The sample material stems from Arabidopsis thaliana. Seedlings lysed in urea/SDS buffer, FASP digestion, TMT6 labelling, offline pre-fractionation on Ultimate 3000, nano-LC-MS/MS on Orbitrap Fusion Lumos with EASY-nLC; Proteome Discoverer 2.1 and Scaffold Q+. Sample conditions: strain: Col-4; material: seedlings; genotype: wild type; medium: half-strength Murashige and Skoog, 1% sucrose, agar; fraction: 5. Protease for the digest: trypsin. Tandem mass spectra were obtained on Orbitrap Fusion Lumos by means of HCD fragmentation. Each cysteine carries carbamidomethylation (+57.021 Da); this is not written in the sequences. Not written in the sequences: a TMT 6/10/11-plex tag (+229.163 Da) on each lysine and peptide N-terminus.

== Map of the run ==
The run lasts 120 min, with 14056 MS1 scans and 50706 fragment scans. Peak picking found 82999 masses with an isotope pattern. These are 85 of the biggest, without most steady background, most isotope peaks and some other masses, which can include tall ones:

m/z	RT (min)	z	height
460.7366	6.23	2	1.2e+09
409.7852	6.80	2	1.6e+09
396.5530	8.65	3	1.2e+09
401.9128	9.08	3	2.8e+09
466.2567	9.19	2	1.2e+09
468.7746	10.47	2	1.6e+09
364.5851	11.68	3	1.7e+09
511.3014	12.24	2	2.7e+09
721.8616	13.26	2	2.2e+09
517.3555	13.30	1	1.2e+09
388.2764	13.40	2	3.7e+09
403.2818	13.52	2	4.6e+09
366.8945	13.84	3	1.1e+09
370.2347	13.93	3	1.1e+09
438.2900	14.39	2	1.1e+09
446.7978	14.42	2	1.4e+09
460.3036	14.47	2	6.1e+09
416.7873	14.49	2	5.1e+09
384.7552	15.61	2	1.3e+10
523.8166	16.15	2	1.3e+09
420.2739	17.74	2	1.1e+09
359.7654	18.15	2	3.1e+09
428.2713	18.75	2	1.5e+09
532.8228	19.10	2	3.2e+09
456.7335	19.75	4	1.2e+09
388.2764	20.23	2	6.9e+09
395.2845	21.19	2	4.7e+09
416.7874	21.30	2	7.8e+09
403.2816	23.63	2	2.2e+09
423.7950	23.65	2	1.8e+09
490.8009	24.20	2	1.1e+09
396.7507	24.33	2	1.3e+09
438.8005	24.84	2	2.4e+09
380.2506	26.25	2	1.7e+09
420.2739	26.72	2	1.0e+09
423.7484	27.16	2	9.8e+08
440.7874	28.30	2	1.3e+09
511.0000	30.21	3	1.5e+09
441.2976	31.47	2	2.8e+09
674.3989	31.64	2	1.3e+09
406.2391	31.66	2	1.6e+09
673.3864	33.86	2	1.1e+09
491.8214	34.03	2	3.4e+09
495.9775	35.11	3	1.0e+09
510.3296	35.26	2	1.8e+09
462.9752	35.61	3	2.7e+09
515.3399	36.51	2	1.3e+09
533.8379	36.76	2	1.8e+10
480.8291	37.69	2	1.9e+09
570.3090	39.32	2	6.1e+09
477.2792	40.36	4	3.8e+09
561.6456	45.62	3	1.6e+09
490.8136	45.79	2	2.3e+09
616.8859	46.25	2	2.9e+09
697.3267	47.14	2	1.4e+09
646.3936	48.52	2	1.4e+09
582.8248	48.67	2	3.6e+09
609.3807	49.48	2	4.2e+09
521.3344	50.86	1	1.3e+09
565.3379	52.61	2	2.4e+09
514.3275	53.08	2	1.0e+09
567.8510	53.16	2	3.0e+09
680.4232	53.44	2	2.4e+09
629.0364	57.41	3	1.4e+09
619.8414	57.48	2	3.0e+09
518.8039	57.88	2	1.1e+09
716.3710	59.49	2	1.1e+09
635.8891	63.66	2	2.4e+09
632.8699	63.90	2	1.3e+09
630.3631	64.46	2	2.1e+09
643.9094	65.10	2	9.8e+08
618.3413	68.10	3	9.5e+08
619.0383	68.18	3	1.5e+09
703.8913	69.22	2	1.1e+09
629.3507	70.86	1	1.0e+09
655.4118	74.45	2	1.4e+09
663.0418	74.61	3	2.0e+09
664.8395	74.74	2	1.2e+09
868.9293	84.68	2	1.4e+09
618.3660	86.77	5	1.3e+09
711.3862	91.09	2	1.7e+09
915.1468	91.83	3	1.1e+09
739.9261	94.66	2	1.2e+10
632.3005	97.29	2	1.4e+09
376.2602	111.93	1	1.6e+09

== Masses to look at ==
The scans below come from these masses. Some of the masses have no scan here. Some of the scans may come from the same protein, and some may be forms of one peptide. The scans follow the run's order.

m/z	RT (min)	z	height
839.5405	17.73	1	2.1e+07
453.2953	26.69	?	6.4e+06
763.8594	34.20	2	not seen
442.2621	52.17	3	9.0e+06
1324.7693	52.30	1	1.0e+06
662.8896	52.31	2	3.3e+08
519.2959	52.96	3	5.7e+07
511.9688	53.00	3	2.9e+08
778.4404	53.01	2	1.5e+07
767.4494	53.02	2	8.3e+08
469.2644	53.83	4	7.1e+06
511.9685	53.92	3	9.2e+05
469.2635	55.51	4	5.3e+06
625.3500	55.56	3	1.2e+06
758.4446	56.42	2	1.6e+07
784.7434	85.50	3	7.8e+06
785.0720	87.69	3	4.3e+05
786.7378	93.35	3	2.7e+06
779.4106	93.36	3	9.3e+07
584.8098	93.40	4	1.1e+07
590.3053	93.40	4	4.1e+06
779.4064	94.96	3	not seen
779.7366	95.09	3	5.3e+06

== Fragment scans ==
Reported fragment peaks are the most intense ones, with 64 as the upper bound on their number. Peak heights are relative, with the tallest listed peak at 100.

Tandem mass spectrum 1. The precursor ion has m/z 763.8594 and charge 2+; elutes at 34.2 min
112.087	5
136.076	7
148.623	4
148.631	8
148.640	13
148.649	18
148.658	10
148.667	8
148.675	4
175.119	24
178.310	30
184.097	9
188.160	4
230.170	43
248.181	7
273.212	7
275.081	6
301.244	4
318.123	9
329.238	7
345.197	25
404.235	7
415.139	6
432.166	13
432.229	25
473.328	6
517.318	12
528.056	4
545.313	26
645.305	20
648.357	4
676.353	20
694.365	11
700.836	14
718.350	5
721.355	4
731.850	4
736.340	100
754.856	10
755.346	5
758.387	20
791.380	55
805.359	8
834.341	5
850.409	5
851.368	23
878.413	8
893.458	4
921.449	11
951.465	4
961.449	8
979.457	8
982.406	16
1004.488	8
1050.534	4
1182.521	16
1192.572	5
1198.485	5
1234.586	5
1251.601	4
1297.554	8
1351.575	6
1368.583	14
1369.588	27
Matched peaks:
y_1 +R: 175.119
y_6: 736.340
y_7 +D: 851.368
y_8 +M: 982.406
y_10 +SI: 1182.521
b_1 +D: 345.197
b_2 +S: 432.229
b_3 +I: 545.313
b_4 +M: 676.353
b_5 +D: 791.380
b_6 +S: 878.413
b_7 +T: 979.457
b_9 +VN: 1192.572
y_2-17: 318.123
y_3-17: 432.166
y_7-17: 834.341
b_7-18: 961.449
a_2: 404.235
a_3: 517.318
a_4: 648.357
a_7: 951.465
p-18^2+: 754.856
p-17^2+: 755.346
int(NC): 275.081
imm. R-17: 112.087
tag ion: 230.170
First choice: DSIMDSTVNCR
ID confidence: very strong, 99%
Competing matches: none found

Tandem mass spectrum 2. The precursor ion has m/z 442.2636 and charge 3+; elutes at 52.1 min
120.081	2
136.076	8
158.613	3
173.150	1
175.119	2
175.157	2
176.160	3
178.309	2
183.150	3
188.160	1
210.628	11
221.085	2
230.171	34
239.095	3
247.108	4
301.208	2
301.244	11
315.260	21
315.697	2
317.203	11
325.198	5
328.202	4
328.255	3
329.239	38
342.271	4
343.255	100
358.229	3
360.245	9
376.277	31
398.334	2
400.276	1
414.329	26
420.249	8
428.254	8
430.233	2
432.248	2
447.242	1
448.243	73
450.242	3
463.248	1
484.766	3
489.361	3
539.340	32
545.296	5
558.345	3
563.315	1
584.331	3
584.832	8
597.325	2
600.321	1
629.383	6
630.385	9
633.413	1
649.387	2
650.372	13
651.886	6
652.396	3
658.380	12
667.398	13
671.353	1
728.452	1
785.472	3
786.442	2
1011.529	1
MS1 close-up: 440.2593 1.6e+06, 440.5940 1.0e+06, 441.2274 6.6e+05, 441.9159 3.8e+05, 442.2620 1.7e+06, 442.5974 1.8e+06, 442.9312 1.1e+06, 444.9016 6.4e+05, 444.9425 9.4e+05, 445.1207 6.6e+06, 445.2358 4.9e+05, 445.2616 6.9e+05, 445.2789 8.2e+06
Matched peaks:
y_1 +K: 376.277
y_2 +Y: 539.340
y_3 +Q: 667.398
b_1 +S: 317.203
b_2 +M: 448.243
b_3 +P: 545.296
b_4 +I: 658.380
b_5 +Q: 786.442
y_3-18: 649.387
y_3-17: 650.372
b_2-18: 430.233
a_2: 420.249
a_4: 630.385
imm. Y: 136.076
tag ion: 230.171
First choice: SMPIQYK
ID confidence: very strong, 99%
Competing matches: none found

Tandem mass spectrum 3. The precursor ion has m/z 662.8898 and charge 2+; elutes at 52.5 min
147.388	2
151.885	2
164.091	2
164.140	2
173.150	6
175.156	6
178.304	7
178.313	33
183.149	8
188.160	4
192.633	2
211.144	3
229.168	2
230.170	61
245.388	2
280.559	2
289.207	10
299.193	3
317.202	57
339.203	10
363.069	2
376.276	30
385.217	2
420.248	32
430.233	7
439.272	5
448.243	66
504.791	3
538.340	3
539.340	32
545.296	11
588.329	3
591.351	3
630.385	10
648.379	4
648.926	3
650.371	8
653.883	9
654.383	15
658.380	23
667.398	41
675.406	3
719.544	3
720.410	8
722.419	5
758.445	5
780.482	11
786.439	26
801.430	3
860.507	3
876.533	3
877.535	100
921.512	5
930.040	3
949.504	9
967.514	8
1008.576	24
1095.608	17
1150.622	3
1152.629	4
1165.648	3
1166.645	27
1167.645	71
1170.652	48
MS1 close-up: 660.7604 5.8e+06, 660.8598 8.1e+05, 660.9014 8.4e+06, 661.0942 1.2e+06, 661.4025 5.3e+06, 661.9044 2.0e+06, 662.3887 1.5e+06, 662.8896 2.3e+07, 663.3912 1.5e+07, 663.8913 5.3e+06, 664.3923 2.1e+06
Same neutral mass as scan 2, at another charge and at about the same time. Recurring here: that scan's b_1, b_2, b_3, b_4, b_5, y_1, y_2 and y_3.
Matched peaks:
y_1 +K: 376.276
y_2 +Y: 539.340
y_3 +Q: 667.398
y_4 +I: 780.482
y_5 +P: 877.535
y_5^2+: 439.272
y_6 +M: 1008.576
y_6^2+: 504.791
b_1 +S: 317.202
b_2 +M: 448.243
b_3 +P: 545.296
b_4 +I: 658.380
b_5 +Q: 786.439
b_6 +Y: 949.504
y_3-17: 650.371
y_5-17: 860.507
b_2-18: 430.233
a_1: 289.207
a_2: 420.248
a_4: 630.385
a_5: 758.445
a_6: 921.512
p-18^2+: 653.883
int(PI-28): 183.149
int(PI): 211.144
int(PIQ): 339.203
tag ion: 230.170
First choice: SMPIQYK
ID confidence: very strong, 99%
Competing matches: none found

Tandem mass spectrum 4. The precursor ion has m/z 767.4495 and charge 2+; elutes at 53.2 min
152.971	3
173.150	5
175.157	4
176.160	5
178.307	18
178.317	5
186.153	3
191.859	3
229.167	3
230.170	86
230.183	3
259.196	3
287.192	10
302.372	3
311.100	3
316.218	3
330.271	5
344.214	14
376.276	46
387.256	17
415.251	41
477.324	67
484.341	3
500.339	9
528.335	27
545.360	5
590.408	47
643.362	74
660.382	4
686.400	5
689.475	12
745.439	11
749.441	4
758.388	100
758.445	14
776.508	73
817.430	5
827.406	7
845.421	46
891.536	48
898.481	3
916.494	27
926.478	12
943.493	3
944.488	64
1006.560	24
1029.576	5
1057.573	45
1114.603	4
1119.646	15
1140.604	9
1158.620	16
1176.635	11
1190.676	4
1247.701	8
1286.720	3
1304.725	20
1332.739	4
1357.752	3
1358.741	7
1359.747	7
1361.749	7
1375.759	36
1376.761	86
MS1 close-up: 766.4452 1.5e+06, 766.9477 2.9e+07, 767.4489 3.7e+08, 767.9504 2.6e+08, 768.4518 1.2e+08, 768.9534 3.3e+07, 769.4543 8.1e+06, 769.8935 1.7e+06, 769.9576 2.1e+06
Matched peaks:
y_1 +K: 376.276
y_2 +T: 477.324
y_3 +I: 590.408
y_4 +V: 689.475
y_5 +S: 776.508
y_6 +D: 891.536
y_7 +D: 1006.560
y_8 +I: 1119.646
y_9 +A: 1190.676
y_10 +G: 1247.701
b_1 +G: 287.192
b_2 +G: 344.214
b_3 +A: 415.251
b_4 +I: 528.335
b_5 +D: 643.362
b_6 +D: 758.388
b_7 +S: 845.421
b_8 +V: 944.488
b_9 +I: 1057.573
b_10 +T: 1158.620
b_7-18: 827.406
b_8-18: 926.478
b_10-18: 1140.604
a_1: 259.196
a_2: 316.218
a_3: 387.256
a_4: 500.339
a_7: 817.430
a_8: 916.494
a_9: 1029.576
p-18^2+: 758.445
tag ion: 230.170
First choice: GGAIDDSVITK
ID confidence: very strong, 99%
Competing matches: none found

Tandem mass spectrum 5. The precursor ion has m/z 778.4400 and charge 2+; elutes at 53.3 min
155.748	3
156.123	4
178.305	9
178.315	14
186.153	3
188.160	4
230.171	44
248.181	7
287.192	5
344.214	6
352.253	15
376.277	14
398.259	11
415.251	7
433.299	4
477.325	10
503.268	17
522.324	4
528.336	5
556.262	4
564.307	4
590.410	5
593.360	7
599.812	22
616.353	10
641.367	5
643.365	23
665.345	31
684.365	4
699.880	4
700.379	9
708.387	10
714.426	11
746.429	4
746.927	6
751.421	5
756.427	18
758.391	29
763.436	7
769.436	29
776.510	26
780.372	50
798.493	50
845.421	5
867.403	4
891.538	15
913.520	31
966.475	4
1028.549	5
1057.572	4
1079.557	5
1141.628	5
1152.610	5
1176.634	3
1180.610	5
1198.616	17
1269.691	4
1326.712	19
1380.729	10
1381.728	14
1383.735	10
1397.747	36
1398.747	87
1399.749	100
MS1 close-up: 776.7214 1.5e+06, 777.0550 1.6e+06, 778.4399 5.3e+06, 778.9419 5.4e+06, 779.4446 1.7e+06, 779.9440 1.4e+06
Relative to scan 4, this peptide measures about 21.98 Da heavier. Shared peaks include that scan's b_2, b_3, b_4, b_5, y_1, y_2, y_3 and y_5. Moved by the same mass: that scan's b_6 to 780.372, b_7 to 867.403, b_8 to 966.475, b_9 to 1079.557, b_10 to 1180.610.
Matched peaks:
y_1 +K: 376.277
y_2 +T: 477.325
y_3 +I: 590.410
y_5 +SV: 776.510
y_6 +D[Cation:Na]: 913.520
y_7 +D: 1028.549
y_8 +I: 1141.628
y_10 +GA: 1269.691
b_1 +G: 287.192
b_2 +G: 344.214
b_3 +A: 415.251
b_4 +I: 528.336
b_5 +D: 643.365
b_6 +D[Cation:Na]: 780.372
b_7 +S: 867.403
b_8 +V: 966.475
b_9 +I: 1079.557
b_10 +T: 1180.610
a_10: 1152.610
p-18^2+: 769.436
tag ion: 230.171
First choice: GGAIDDSVITK with a sodium ion in place of a proton (+21.982 Da); the site is not settled
ID confidence: strong, 90%
Competing matches: none found

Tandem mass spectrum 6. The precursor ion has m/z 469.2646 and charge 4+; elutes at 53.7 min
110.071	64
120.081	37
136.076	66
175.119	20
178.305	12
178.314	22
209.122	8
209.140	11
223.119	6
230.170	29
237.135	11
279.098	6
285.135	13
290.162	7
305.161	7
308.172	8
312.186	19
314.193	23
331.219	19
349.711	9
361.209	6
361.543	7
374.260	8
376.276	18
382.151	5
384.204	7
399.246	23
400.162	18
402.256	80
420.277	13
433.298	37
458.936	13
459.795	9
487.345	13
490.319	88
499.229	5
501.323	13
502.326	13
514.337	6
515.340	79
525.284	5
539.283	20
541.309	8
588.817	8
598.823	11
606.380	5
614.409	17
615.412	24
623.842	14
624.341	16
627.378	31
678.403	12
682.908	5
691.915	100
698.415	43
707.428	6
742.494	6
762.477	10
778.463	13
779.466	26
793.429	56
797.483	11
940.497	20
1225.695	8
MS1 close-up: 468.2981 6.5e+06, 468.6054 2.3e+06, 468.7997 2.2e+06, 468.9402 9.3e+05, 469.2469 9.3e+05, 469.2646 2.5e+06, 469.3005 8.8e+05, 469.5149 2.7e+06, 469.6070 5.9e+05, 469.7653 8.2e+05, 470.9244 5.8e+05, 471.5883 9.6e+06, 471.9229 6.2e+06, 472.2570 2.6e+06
Matched peaks:
y_1 +K: 376.276
y_2 +G: 433.298
y_3 +G: 490.319
y_4 +H: 627.378
y_4^2+: 314.193
y_5 +A: 698.415
y_5^2+: 349.711
y_6 +V: 797.483
y_6^2+: 399.246
y_7^3+ +H: 312.186
y_8^2+ +F: 541.309
y_8^3+: 361.209
y_9^2+ +D: 598.823
b_1 +T: 331.219
b_2 +A: 402.256
b_3 +L: 515.340
b_4 +Y: 678.403
b_5 +D: 793.429
b_6 +F: 940.497
b_7^2+ +H: 539.283
b_8^2+ +V: 588.817
b_9^2+ +A: 624.341
a_2: 374.260
a_3: 487.345
int(HV-28): 209.140
int(HV): 237.135
int(YD): 279.098
int(FH): 285.135
int(HVA): 308.172
int(FHV): 384.204
int(DFH): 400.162
int(DFHV): 499.229
imm. H: 110.071
imm. F: 120.081
imm. Y: 136.076
tag ion: 230.170
y_8^3+ iso1: 361.543
First choice: TALYDFHVAHGGK
ID confidence: very strong, 99%
Competing matches: none found

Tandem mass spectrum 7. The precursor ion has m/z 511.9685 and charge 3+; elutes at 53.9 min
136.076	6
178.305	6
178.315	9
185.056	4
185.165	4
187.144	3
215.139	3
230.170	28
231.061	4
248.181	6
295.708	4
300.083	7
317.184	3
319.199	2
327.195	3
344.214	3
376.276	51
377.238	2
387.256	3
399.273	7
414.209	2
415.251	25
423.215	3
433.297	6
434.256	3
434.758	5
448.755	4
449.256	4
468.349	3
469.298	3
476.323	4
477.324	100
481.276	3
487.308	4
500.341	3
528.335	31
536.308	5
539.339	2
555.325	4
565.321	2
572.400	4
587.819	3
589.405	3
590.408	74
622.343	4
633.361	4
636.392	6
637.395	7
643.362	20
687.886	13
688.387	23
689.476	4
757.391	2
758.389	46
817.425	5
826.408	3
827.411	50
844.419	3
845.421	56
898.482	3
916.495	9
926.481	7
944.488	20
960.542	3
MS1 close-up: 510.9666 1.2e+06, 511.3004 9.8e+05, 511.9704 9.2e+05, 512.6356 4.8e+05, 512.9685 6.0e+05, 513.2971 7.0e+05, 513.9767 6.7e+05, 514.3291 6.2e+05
Same neutral mass as scan 4, at another charge. Shared peaks include scan 4's b_5, b_6, b_7, b_8, y_1, y_2, y_3 and y_4.
Matched peaks:
y_1 +K: 376.276
y_2 +T: 477.324
y_3 +I: 590.408
y_3^2+: 295.708
y_4 +V: 689.476
b_2 +GG: 344.214
b_3 +A: 415.251
b_4 +I: 528.335
b_5 +D: 643.362
b_6 +D: 758.389
b_7 +S: 845.421
b_8 +V: 944.488
y_3-18: 572.400
b_7-18: 827.411
b_8-18: 926.481
a_3: 387.256
a_4: 500.341
a_7: 817.425
a_8: 916.495
int(IT-28): 187.144
int(IT): 215.139
int(DD): 231.061
tag ion: 230.170
First choice: GGAIDDSVITK
ID confidence: very strong, 99%
Competing matches: none found

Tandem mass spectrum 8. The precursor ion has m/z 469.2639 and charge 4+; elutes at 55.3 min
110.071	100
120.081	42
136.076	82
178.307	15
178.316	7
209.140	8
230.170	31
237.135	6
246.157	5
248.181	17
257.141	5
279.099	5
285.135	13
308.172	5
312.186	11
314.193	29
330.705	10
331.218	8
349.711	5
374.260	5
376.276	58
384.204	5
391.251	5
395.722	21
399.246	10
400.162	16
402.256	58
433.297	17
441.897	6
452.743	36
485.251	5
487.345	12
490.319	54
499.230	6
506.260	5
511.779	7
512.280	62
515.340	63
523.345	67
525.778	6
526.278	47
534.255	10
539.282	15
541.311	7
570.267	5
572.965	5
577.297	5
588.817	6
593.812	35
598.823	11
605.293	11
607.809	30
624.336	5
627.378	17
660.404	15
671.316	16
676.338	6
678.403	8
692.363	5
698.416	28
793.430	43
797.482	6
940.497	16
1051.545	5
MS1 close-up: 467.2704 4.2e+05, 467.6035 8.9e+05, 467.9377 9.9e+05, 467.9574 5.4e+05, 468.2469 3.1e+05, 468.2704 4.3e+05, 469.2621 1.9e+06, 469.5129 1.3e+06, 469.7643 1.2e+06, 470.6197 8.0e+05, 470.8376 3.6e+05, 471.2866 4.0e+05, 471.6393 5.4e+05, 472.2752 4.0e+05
The same precursor as scan 6, but 2 min later. Recurring here: that scan's y_4^2+, y_5, y_5^2+, y_6, y_6^2+, y_7^3+, y_8^2+ and y_9^2+.
Matched peaks:
y_1 +K: 376.276
y_2 +G: 433.297
y_3 +G: 490.319
y_4 +H: 627.378
y_4^2+: 314.193
y_5 +A: 698.416
y_5^2+: 349.711
y_6 +V: 797.482
y_6^2+: 399.246
y_7^3+ +H: 312.186
y_8^2+ +F: 541.311
y_9^2+ +D: 598.823
b_1 +T: 331.218
b_2 +A: 402.256
b_3 +L: 515.340
b_4 +Y: 678.403
b_5 +D: 793.430
b_6 +F: 940.497
b_7^2+ +H: 539.282
b_8^2+ +V: 588.817
b_9^2+ +A: 624.336
a_2: 374.260
a_3: 487.345
int(HV-28): 209.140
int(HV): 237.135
int(FH-28): 257.141
int(YD): 279.099
int(FH): 285.135
int(HVA): 308.172
int(FHV): 384.204
int(DFH): 400.162
int(DFHV): 499.230
imm. H: 110.071
imm. F: 120.081
imm. Y: 136.076
tag ion: 230.170
First choice: TALYDFHVAHGGK
ID confidence: very strong, 99%
Competing matches: none found

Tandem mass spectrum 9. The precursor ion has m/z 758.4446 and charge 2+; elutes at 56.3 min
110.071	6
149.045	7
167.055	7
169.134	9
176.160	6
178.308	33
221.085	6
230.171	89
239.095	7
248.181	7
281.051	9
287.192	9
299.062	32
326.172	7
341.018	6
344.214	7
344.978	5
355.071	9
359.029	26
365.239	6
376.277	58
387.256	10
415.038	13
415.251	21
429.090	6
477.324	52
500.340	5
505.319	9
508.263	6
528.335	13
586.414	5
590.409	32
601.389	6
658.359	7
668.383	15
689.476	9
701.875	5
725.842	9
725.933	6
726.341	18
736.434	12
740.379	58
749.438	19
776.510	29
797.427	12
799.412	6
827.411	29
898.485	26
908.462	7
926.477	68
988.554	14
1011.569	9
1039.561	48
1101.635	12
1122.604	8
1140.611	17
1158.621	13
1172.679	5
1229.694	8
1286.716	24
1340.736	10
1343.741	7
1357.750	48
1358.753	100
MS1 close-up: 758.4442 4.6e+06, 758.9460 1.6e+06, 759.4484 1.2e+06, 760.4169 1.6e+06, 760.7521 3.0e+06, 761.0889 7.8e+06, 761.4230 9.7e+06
Matched peaks:
y_1 +K: 376.277
y_2 +T: 477.324
y_3 +I: 590.409
y_4 +V: 689.476
y_5 +S: 776.510
y_7 +D[Dehydrated]D: 988.554
y_8 +I: 1101.635
y_9 +A: 1172.679
y_10 +G: 1229.694
b_1 +G: 287.192
b_2 +G: 344.214
b_3 +A: 415.251
b_4 +I: 528.335
b_6 +D[Dehydrated]D: 740.379
b_7 +S: 827.411
b_8 +V: 926.477
b_9 +I: 1039.561
b_10 +T: 1140.611
b_8-18: 908.462
b_10-18: 1122.604
a_3: 387.256
a_4: 500.340
a_7: 799.412
a_8: 898.485
a_9: 1011.569
p-18^2+: 749.438
tag ion: 230.171
First choice: GGAID[Dehydrated]DSVITK
ID confidence: weak, 45%
Competing matches: GGAIDD[Dehydrated]SVITK (weak, 45%)
Localization is not certain.

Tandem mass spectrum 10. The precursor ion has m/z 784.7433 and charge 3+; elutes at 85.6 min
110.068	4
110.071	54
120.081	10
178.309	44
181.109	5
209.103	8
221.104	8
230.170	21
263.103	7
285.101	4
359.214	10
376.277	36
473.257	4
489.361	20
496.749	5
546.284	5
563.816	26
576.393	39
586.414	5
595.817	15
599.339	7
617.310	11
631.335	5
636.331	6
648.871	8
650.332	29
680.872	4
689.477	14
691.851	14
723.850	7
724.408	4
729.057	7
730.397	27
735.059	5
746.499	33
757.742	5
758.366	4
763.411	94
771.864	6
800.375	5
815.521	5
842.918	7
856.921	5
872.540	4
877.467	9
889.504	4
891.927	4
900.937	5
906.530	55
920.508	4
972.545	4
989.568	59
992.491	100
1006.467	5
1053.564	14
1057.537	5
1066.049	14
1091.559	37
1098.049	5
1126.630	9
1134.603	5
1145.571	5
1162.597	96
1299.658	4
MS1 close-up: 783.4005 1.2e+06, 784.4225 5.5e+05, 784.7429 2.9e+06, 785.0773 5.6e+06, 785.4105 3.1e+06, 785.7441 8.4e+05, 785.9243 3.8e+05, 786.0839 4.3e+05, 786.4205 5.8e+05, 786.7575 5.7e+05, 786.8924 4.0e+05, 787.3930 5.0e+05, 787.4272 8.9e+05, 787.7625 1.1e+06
Matched peaks:
y_1 +K: 376.277
y_2 +L: 489.361
y_3 +S: 576.393
y_4 +L: 689.477
y_5 +G: 746.499
y_6 +C: 906.530
y_7 +M[Oxidation]: 1053.564
y_8^2+ +H: 595.817
y_9^2+ +A: 631.335
y_10^2+ +V: 680.872
b_1 +E: 359.214
b_2 +N: 473.257
b_4 +GS: 617.310
b_5 +L: 730.397
b_6 +F: 877.467
b_7 +D: 992.491
b_8 +V: 1091.559
b_9 +A: 1162.597
b_10 +H: 1299.658
b_10^2+: 650.332
b_11^2+ +M[Oxidation]: 723.850
y_6-17: 889.504
y_7-64: 989.568
y_8-64: 1126.630
y_8-64^2+: 563.816
y_9-64^2+: 599.339
y_10-64^2+: 648.871
b_9-17: 1145.571
a_9: 1134.603
p-64^3+: 763.411
int(AH-28): 181.109
int(AH): 209.103
int(FD): 263.103
int(HM[Oxidation]): 285.101
imm. H: 110.071
imm. F: 120.081
tag ion: 230.170
First choice: ENGSLFDVAHM[Oxidation]CGLSLK
ID confidence: very strong, 99%
Competing matches: none found

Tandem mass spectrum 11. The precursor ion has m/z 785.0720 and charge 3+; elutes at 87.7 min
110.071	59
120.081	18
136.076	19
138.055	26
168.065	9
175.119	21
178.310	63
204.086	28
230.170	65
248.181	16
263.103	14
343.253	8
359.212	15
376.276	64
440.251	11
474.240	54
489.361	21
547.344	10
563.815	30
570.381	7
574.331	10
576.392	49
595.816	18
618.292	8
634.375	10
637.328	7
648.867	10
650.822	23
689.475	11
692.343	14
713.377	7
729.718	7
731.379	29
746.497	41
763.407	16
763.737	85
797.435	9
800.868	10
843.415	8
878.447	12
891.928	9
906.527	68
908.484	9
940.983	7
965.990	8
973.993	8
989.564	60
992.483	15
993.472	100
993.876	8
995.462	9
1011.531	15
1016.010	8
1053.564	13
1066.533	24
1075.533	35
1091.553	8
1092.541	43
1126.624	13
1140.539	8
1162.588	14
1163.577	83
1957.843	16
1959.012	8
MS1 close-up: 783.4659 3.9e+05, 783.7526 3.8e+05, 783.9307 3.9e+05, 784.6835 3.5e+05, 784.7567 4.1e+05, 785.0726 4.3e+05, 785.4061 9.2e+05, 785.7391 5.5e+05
Against scan 10, the neutral mass is about 0.99 Da heavier. Shared peaks include scan 10's y_1, y_2, y_3, y_4, y_5, y_6, y_7 and y_8^2+. Moved by the same mass: that scan's b_2 to 474.240, b_4 to 618.292, b_5 to 731.379, b_6 to 878.447, b_7 to 993.472.
Matched peaks:
y_1 +K: 376.276
y_2 +L: 489.361
y_3 +S: 576.392
y_4 +L: 689.475
y_5 +G: 746.497
y_6 +C: 906.527
y_7 +M[Oxidation]: 1053.564
y_8^2+ +H: 595.816
b_1 +E: 359.212
b_2 +N[Deamidated]: 474.240
b_4 +GS: 618.292
b_5 +L: 731.379
b_6 +F: 878.447
b_7 +D: 993.472
b_8 +V: 1092.541
b_9 +A: 1163.577
b_10^2+ +H: 650.822
y_7-64: 989.564
y_8-64: 1126.624
y_8-64^2+: 563.815
p-64^3+: 763.737
int(FD): 263.103
imm. H: 110.071
imm. F: 120.081
tag ion: 230.170
First choice: EN[Deamidated]GSLFDVAHM[Oxidation]CGLSLK
ID confidence: very strong, 99%
Competing matches: none found

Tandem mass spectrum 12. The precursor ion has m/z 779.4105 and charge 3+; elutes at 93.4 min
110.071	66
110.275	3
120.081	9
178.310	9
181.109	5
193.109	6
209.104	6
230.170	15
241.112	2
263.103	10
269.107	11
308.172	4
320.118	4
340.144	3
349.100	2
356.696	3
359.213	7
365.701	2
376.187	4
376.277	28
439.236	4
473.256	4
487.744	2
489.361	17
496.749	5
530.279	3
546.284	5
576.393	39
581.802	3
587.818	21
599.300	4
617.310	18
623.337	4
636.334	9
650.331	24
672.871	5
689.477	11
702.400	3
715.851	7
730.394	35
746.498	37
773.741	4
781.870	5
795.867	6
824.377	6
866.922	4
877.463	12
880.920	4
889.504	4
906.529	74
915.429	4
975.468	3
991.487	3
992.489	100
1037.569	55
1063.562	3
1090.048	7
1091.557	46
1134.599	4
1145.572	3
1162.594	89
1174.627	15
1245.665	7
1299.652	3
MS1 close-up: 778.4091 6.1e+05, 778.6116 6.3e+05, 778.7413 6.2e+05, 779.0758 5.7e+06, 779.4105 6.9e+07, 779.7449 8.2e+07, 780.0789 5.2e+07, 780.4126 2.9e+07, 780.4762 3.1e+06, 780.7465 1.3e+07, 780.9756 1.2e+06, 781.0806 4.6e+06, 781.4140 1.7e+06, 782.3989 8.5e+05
Relative to scan 10, the neutral mass is about 16.00 Da lighter. Recurring here: scan 10's b_10, b_10^2+, y_1, y_2, y_3, y_4, y_5 and y_6. Moved by the same mass, divided by the ion's charge: that scan's b_11^2+ to 715.851, y_7 to 1037.569, y_8^2+ to 587.818, y_9^2+ to 623.337, y_10^2+ to 672.871.
Matched peaks:
y_1 +K: 376.277
y_2 +L: 489.361
y_3 +S: 576.393
y_4 +L: 689.477
y_5 +G: 746.498
y_6 +C: 906.529
y_7 +M: 1037.569
y_8 +H: 1174.627
y_8^2+: 587.818
y_9 +A: 1245.665
y_9^2+: 623.337
y_10^2+ +V: 672.871
b_1 +E: 359.213
b_2 +N: 473.256
b_3 +G: 530.279
b_4 +S: 617.310
b_5 +L: 730.394
b_6 +F: 877.463
b_7 +D: 992.489
b_8 +V: 1091.557
b_9 +A: 1162.594
b_10 +H: 1299.652
b_10^2+: 650.331
b_11^2+ +M: 715.851
b_12^2+ +C: 795.867
b_13^2+ +G: 824.377
b_14^2+ +L: 880.920
y_6-17: 889.504
b_4-18: 599.300
b_7-17: 975.468
b_9-17: 1145.572
b_15-18^2+: 915.429
a_5: 702.400
a_8: 1063.562
a_9: 1134.599
p-17^3+: 773.741
int(AH-28): 181.109
int(AH): 209.104
int(HM-28): 241.112
int(FD): 263.103
int(HM): 269.107
int(VAH): 308.172
int(AHM): 340.144
int(MCG): 349.100
int(LFD): 376.187
imm. H: 110.071
imm. F: 120.081
tag ion: 230.170
First choice: ENGSLFDVAHMCGLSLK
ID confidence: very strong, 99%
Competing matches: none found

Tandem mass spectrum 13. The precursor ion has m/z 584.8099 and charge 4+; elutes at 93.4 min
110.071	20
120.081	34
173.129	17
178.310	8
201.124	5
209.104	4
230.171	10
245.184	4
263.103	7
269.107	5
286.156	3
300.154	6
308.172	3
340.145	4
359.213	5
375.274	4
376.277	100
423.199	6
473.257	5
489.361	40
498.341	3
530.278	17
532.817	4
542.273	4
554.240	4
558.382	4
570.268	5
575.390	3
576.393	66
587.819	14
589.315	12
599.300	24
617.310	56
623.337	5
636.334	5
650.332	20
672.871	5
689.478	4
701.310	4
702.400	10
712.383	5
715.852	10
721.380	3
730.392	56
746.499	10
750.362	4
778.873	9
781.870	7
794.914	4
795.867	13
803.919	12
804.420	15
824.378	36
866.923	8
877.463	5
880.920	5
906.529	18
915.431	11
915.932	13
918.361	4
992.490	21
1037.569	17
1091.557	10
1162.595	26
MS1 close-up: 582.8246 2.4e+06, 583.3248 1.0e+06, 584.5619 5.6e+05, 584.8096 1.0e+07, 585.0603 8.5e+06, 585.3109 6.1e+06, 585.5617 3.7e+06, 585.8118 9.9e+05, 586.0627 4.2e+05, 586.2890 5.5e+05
Same neutral mass as scan 12, in a different charge state and at about the same time. The peaks in common include that scan's y_3, y_4, y_5, y_6, y_7, y_8^2+, y_9^2+ and y_10^2+.
Matched peaks:
y_1 +K: 376.277
y_2 +L: 489.361
y_2^2+: 245.184
y_3 +S: 576.393
y_4 +L: 689.478
y_5 +G: 746.499
y_6 +C: 906.529
y_7 +M: 1037.569
y_8^2+ +H: 587.819
y_9^2+ +A: 623.337
y_10^2+ +V: 672.871
y_12^2+ +FD: 803.919
b_1 +E: 359.213
b_2 +N: 473.257
b_3 +G: 530.278
b_4 +S: 617.310
b_5 +L: 730.392
b_6 +F: 877.463
b_7 +D: 992.490
b_8 +V: 1091.557
b_9 +A: 1162.595
b_10^2+ +H: 650.332
b_11^2+ +M: 715.852
b_12^2+ +C: 795.867
b_13^2+ +G: 824.378
b_14^2+ +L: 880.920
y_3-18: 558.382
y_11-18^2+: 721.380
y_12-18^2+: 794.914
b_4-18: 599.300
b_5-18: 712.383
b_15-18^2+: 915.431
a_4: 589.315
a_5: 702.400
int(SL-28): 173.129
int(SL): 201.124
int(AH): 209.104
int(FD): 263.103
int(HM): 269.107
int(VAH): 308.172
int(AHM): 340.145
int(DVAH): 423.199
imm. H: 110.071
imm. F: 120.081
tag ion: 230.171
y_12^2+ iso1: 804.420
b_15-18^2+ iso1: 915.932
First choice: ENGSLFDVAHMCGLSLK
ID confidence: very strong, 99%
Competing matches: none found

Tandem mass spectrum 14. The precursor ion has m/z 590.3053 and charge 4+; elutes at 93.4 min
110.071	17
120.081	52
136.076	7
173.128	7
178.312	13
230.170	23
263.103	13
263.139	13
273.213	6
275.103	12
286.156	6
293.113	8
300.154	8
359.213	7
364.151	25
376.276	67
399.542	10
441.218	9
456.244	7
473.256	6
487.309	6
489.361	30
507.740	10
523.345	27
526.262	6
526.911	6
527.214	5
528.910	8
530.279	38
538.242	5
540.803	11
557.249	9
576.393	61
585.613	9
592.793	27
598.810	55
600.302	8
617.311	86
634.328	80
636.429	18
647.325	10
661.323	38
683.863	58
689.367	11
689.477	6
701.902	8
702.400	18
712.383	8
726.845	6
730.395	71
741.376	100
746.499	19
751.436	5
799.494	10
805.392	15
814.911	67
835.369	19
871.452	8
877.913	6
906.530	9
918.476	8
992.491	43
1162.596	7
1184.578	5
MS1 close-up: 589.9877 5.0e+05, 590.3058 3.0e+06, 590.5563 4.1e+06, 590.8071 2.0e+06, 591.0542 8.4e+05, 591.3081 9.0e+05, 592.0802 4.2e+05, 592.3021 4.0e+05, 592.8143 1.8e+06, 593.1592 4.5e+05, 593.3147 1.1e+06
Matched peaks: -
First choice: unknown

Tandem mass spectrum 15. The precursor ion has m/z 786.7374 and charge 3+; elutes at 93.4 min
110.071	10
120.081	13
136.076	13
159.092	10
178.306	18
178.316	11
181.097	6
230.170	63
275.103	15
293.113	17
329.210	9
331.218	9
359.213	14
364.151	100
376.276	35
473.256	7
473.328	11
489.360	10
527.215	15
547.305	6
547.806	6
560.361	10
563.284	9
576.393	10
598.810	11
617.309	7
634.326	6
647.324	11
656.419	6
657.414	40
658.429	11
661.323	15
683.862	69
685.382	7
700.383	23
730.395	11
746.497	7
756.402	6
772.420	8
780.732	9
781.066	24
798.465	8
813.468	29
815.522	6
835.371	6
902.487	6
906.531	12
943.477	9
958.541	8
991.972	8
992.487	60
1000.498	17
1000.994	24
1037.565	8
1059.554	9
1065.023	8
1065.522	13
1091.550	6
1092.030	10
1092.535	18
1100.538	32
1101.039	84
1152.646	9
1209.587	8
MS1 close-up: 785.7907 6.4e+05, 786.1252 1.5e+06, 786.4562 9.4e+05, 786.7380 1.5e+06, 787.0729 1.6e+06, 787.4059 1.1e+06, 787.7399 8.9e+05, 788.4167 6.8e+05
Matched peaks: -
First choice: no confident match

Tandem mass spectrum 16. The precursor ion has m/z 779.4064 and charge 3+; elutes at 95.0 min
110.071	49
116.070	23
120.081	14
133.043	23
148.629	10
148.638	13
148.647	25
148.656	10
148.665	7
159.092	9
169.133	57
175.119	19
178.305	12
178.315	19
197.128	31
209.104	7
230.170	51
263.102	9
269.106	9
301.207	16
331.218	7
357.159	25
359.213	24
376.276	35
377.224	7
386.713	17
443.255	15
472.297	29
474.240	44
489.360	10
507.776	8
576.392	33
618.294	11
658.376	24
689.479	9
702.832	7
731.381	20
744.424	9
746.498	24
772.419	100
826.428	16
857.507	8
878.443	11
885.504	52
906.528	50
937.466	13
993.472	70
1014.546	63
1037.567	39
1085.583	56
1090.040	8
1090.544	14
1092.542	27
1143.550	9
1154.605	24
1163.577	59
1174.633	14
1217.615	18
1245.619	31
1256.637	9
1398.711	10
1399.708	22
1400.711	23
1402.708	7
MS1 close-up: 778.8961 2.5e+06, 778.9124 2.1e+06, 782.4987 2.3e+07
The same precursor as scan 12, but 2 min later. Shared peaks include that scan's y_1, y_2, y_3, y_4, y_5, y_6, y_7 and y_8.
Matched peaks:
y_1 +K: 376.276
y_2 +L: 489.360
y_3 +S: 576.392
y_4 +L: 689.479
y_5 +G: 746.498
y_6 +C: 906.528
y_7 +M: 1037.567
y_8 +H: 1174.633
b_1 +E: 359.213
a_1: 331.218
imm. H: 110.071
imm. F: 120.081
imm. C(cam): 133.043
tag ion: 230.170
First choice: ENGSLFDVAHMCGLSLK
ID confidence: strong, 90%
Competing matches: none found

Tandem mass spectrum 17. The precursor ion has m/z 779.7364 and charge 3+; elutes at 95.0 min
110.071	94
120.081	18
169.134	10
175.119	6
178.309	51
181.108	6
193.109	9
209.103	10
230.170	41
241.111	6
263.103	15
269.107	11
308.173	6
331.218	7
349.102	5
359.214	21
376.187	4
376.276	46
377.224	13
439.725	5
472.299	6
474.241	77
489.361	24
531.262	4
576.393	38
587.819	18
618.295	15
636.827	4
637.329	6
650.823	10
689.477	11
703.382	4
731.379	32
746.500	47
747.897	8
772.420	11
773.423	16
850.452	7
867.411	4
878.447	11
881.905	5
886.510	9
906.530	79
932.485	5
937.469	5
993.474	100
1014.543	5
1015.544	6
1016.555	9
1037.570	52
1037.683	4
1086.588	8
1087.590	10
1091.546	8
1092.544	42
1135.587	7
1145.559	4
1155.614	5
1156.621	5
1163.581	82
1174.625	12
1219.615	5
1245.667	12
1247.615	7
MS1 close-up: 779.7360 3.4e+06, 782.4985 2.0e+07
Compared with scan 13, this peptide measures about 0.98 Da heavier. Recurring here: that scan's y_1, y_2, y_3, y_4, y_5, y_6, y_7 and y_8^2+. Moved by the same mass: scan 13's b_2 to 474.241, b_3 to 531.262, b_4 to 618.295, b_5 to 731.379, b_6 to 878.447.
Matched peaks:
y_1 +K: 376.276
y_2 +L: 489.361
y_3 +S: 576.393
y_4 +L: 689.477
y_5 +G: 746.500
y_6 +C: 906.530
y_7 +M: 1037.570
y_8 +H: 1174.625
y_8^2+: 587.819
y_9 +A: 1245.667
y_15^2+: 932.485
b_1 +E: 359.214
b_2 +N[Deamidated]: 474.241
b_3 +G: 531.262
b_4 +S: 618.295
b_5 +L: 731.379
b_6 +F: 878.447
b_7 +D: 993.474
b_8 +V: 1092.544
b_9 +A: 1163.581
b_10^2+ +H: 650.823
y_8-18: 1156.621
a_1: 331.218
a_5: 703.382
a_6: 850.452
a_9: 1135.587
int(AH-28): 181.108
int(AH): 209.103
int(HM-28): 241.111
int(FD): 263.103
int(HM): 269.107
int(VAH): 308.173
int(MCG): 349.102
int(LFD): 376.187
imm. H: 110.071
imm. F: 120.081
tag ion: 230.170
First choice: EN[Deamidated]GSLFDVAHMCGLSLK
ID confidence: very strong, 99%
Competing matches: none found

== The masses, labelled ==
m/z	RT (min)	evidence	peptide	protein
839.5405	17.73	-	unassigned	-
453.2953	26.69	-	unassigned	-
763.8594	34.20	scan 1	DSIMDSTVNCR	GDCST
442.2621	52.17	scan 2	SMPIQYK	GDCST
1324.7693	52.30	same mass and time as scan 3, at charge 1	SMPIQYK	GDCST
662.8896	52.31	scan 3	SMPIQYK	GDCST
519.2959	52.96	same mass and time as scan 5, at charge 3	GGAIDDSVITK with a sodium ion in place of a proton (+21.982 Da) (unlocalised)	GDCST
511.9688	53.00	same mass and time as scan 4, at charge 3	GGAIDDSVITK	GDCST
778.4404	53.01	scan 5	GGAIDDSVITK + a sodium ion in place of a proton (+21.982 Da) (site open)	GDCST
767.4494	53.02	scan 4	GGAIDDSVITK	GDCST
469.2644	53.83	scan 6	TALYDFHVAHGGK	GDCST
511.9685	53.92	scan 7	GGAIDDSVITK	GDCST
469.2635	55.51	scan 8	TALYDFHVAHGGK	GDCST
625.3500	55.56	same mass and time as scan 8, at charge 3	TALYDFHVAHGGK	GDCST
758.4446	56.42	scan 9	GGAID[Dehydrated]DSVITK (site uncertain)	GDCST
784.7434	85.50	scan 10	ENGSLFDVAHM[Oxidation]CGLSLK	GDCST
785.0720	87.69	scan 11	EN[Deamidated]GSLFDVAHM[Oxidation]CGLSLK	GDCST
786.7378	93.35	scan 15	unassigned	-
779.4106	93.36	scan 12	ENGSLFDVAHMCGLSLK	GDCST
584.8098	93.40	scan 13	ENGSLFDVAHMCGLSLK	GDCST
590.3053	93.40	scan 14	unassigned	-
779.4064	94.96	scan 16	ENGSLFDVAHMCGLSLK	GDCST
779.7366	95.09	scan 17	EN[Deamidated]GSLFDVAHMCGLSLK	GDCST

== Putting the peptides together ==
- Scans 1, 2, 3, 4, 5, 6, 7, 8, 9, 10, 11, 12, 13, 16 and 17: 5 peptides of Aminomethyltransferase, mitochondrial (GDCST, O65396). These scans cover residues 39-51, 59-93 and 127-137 of its 408 residues.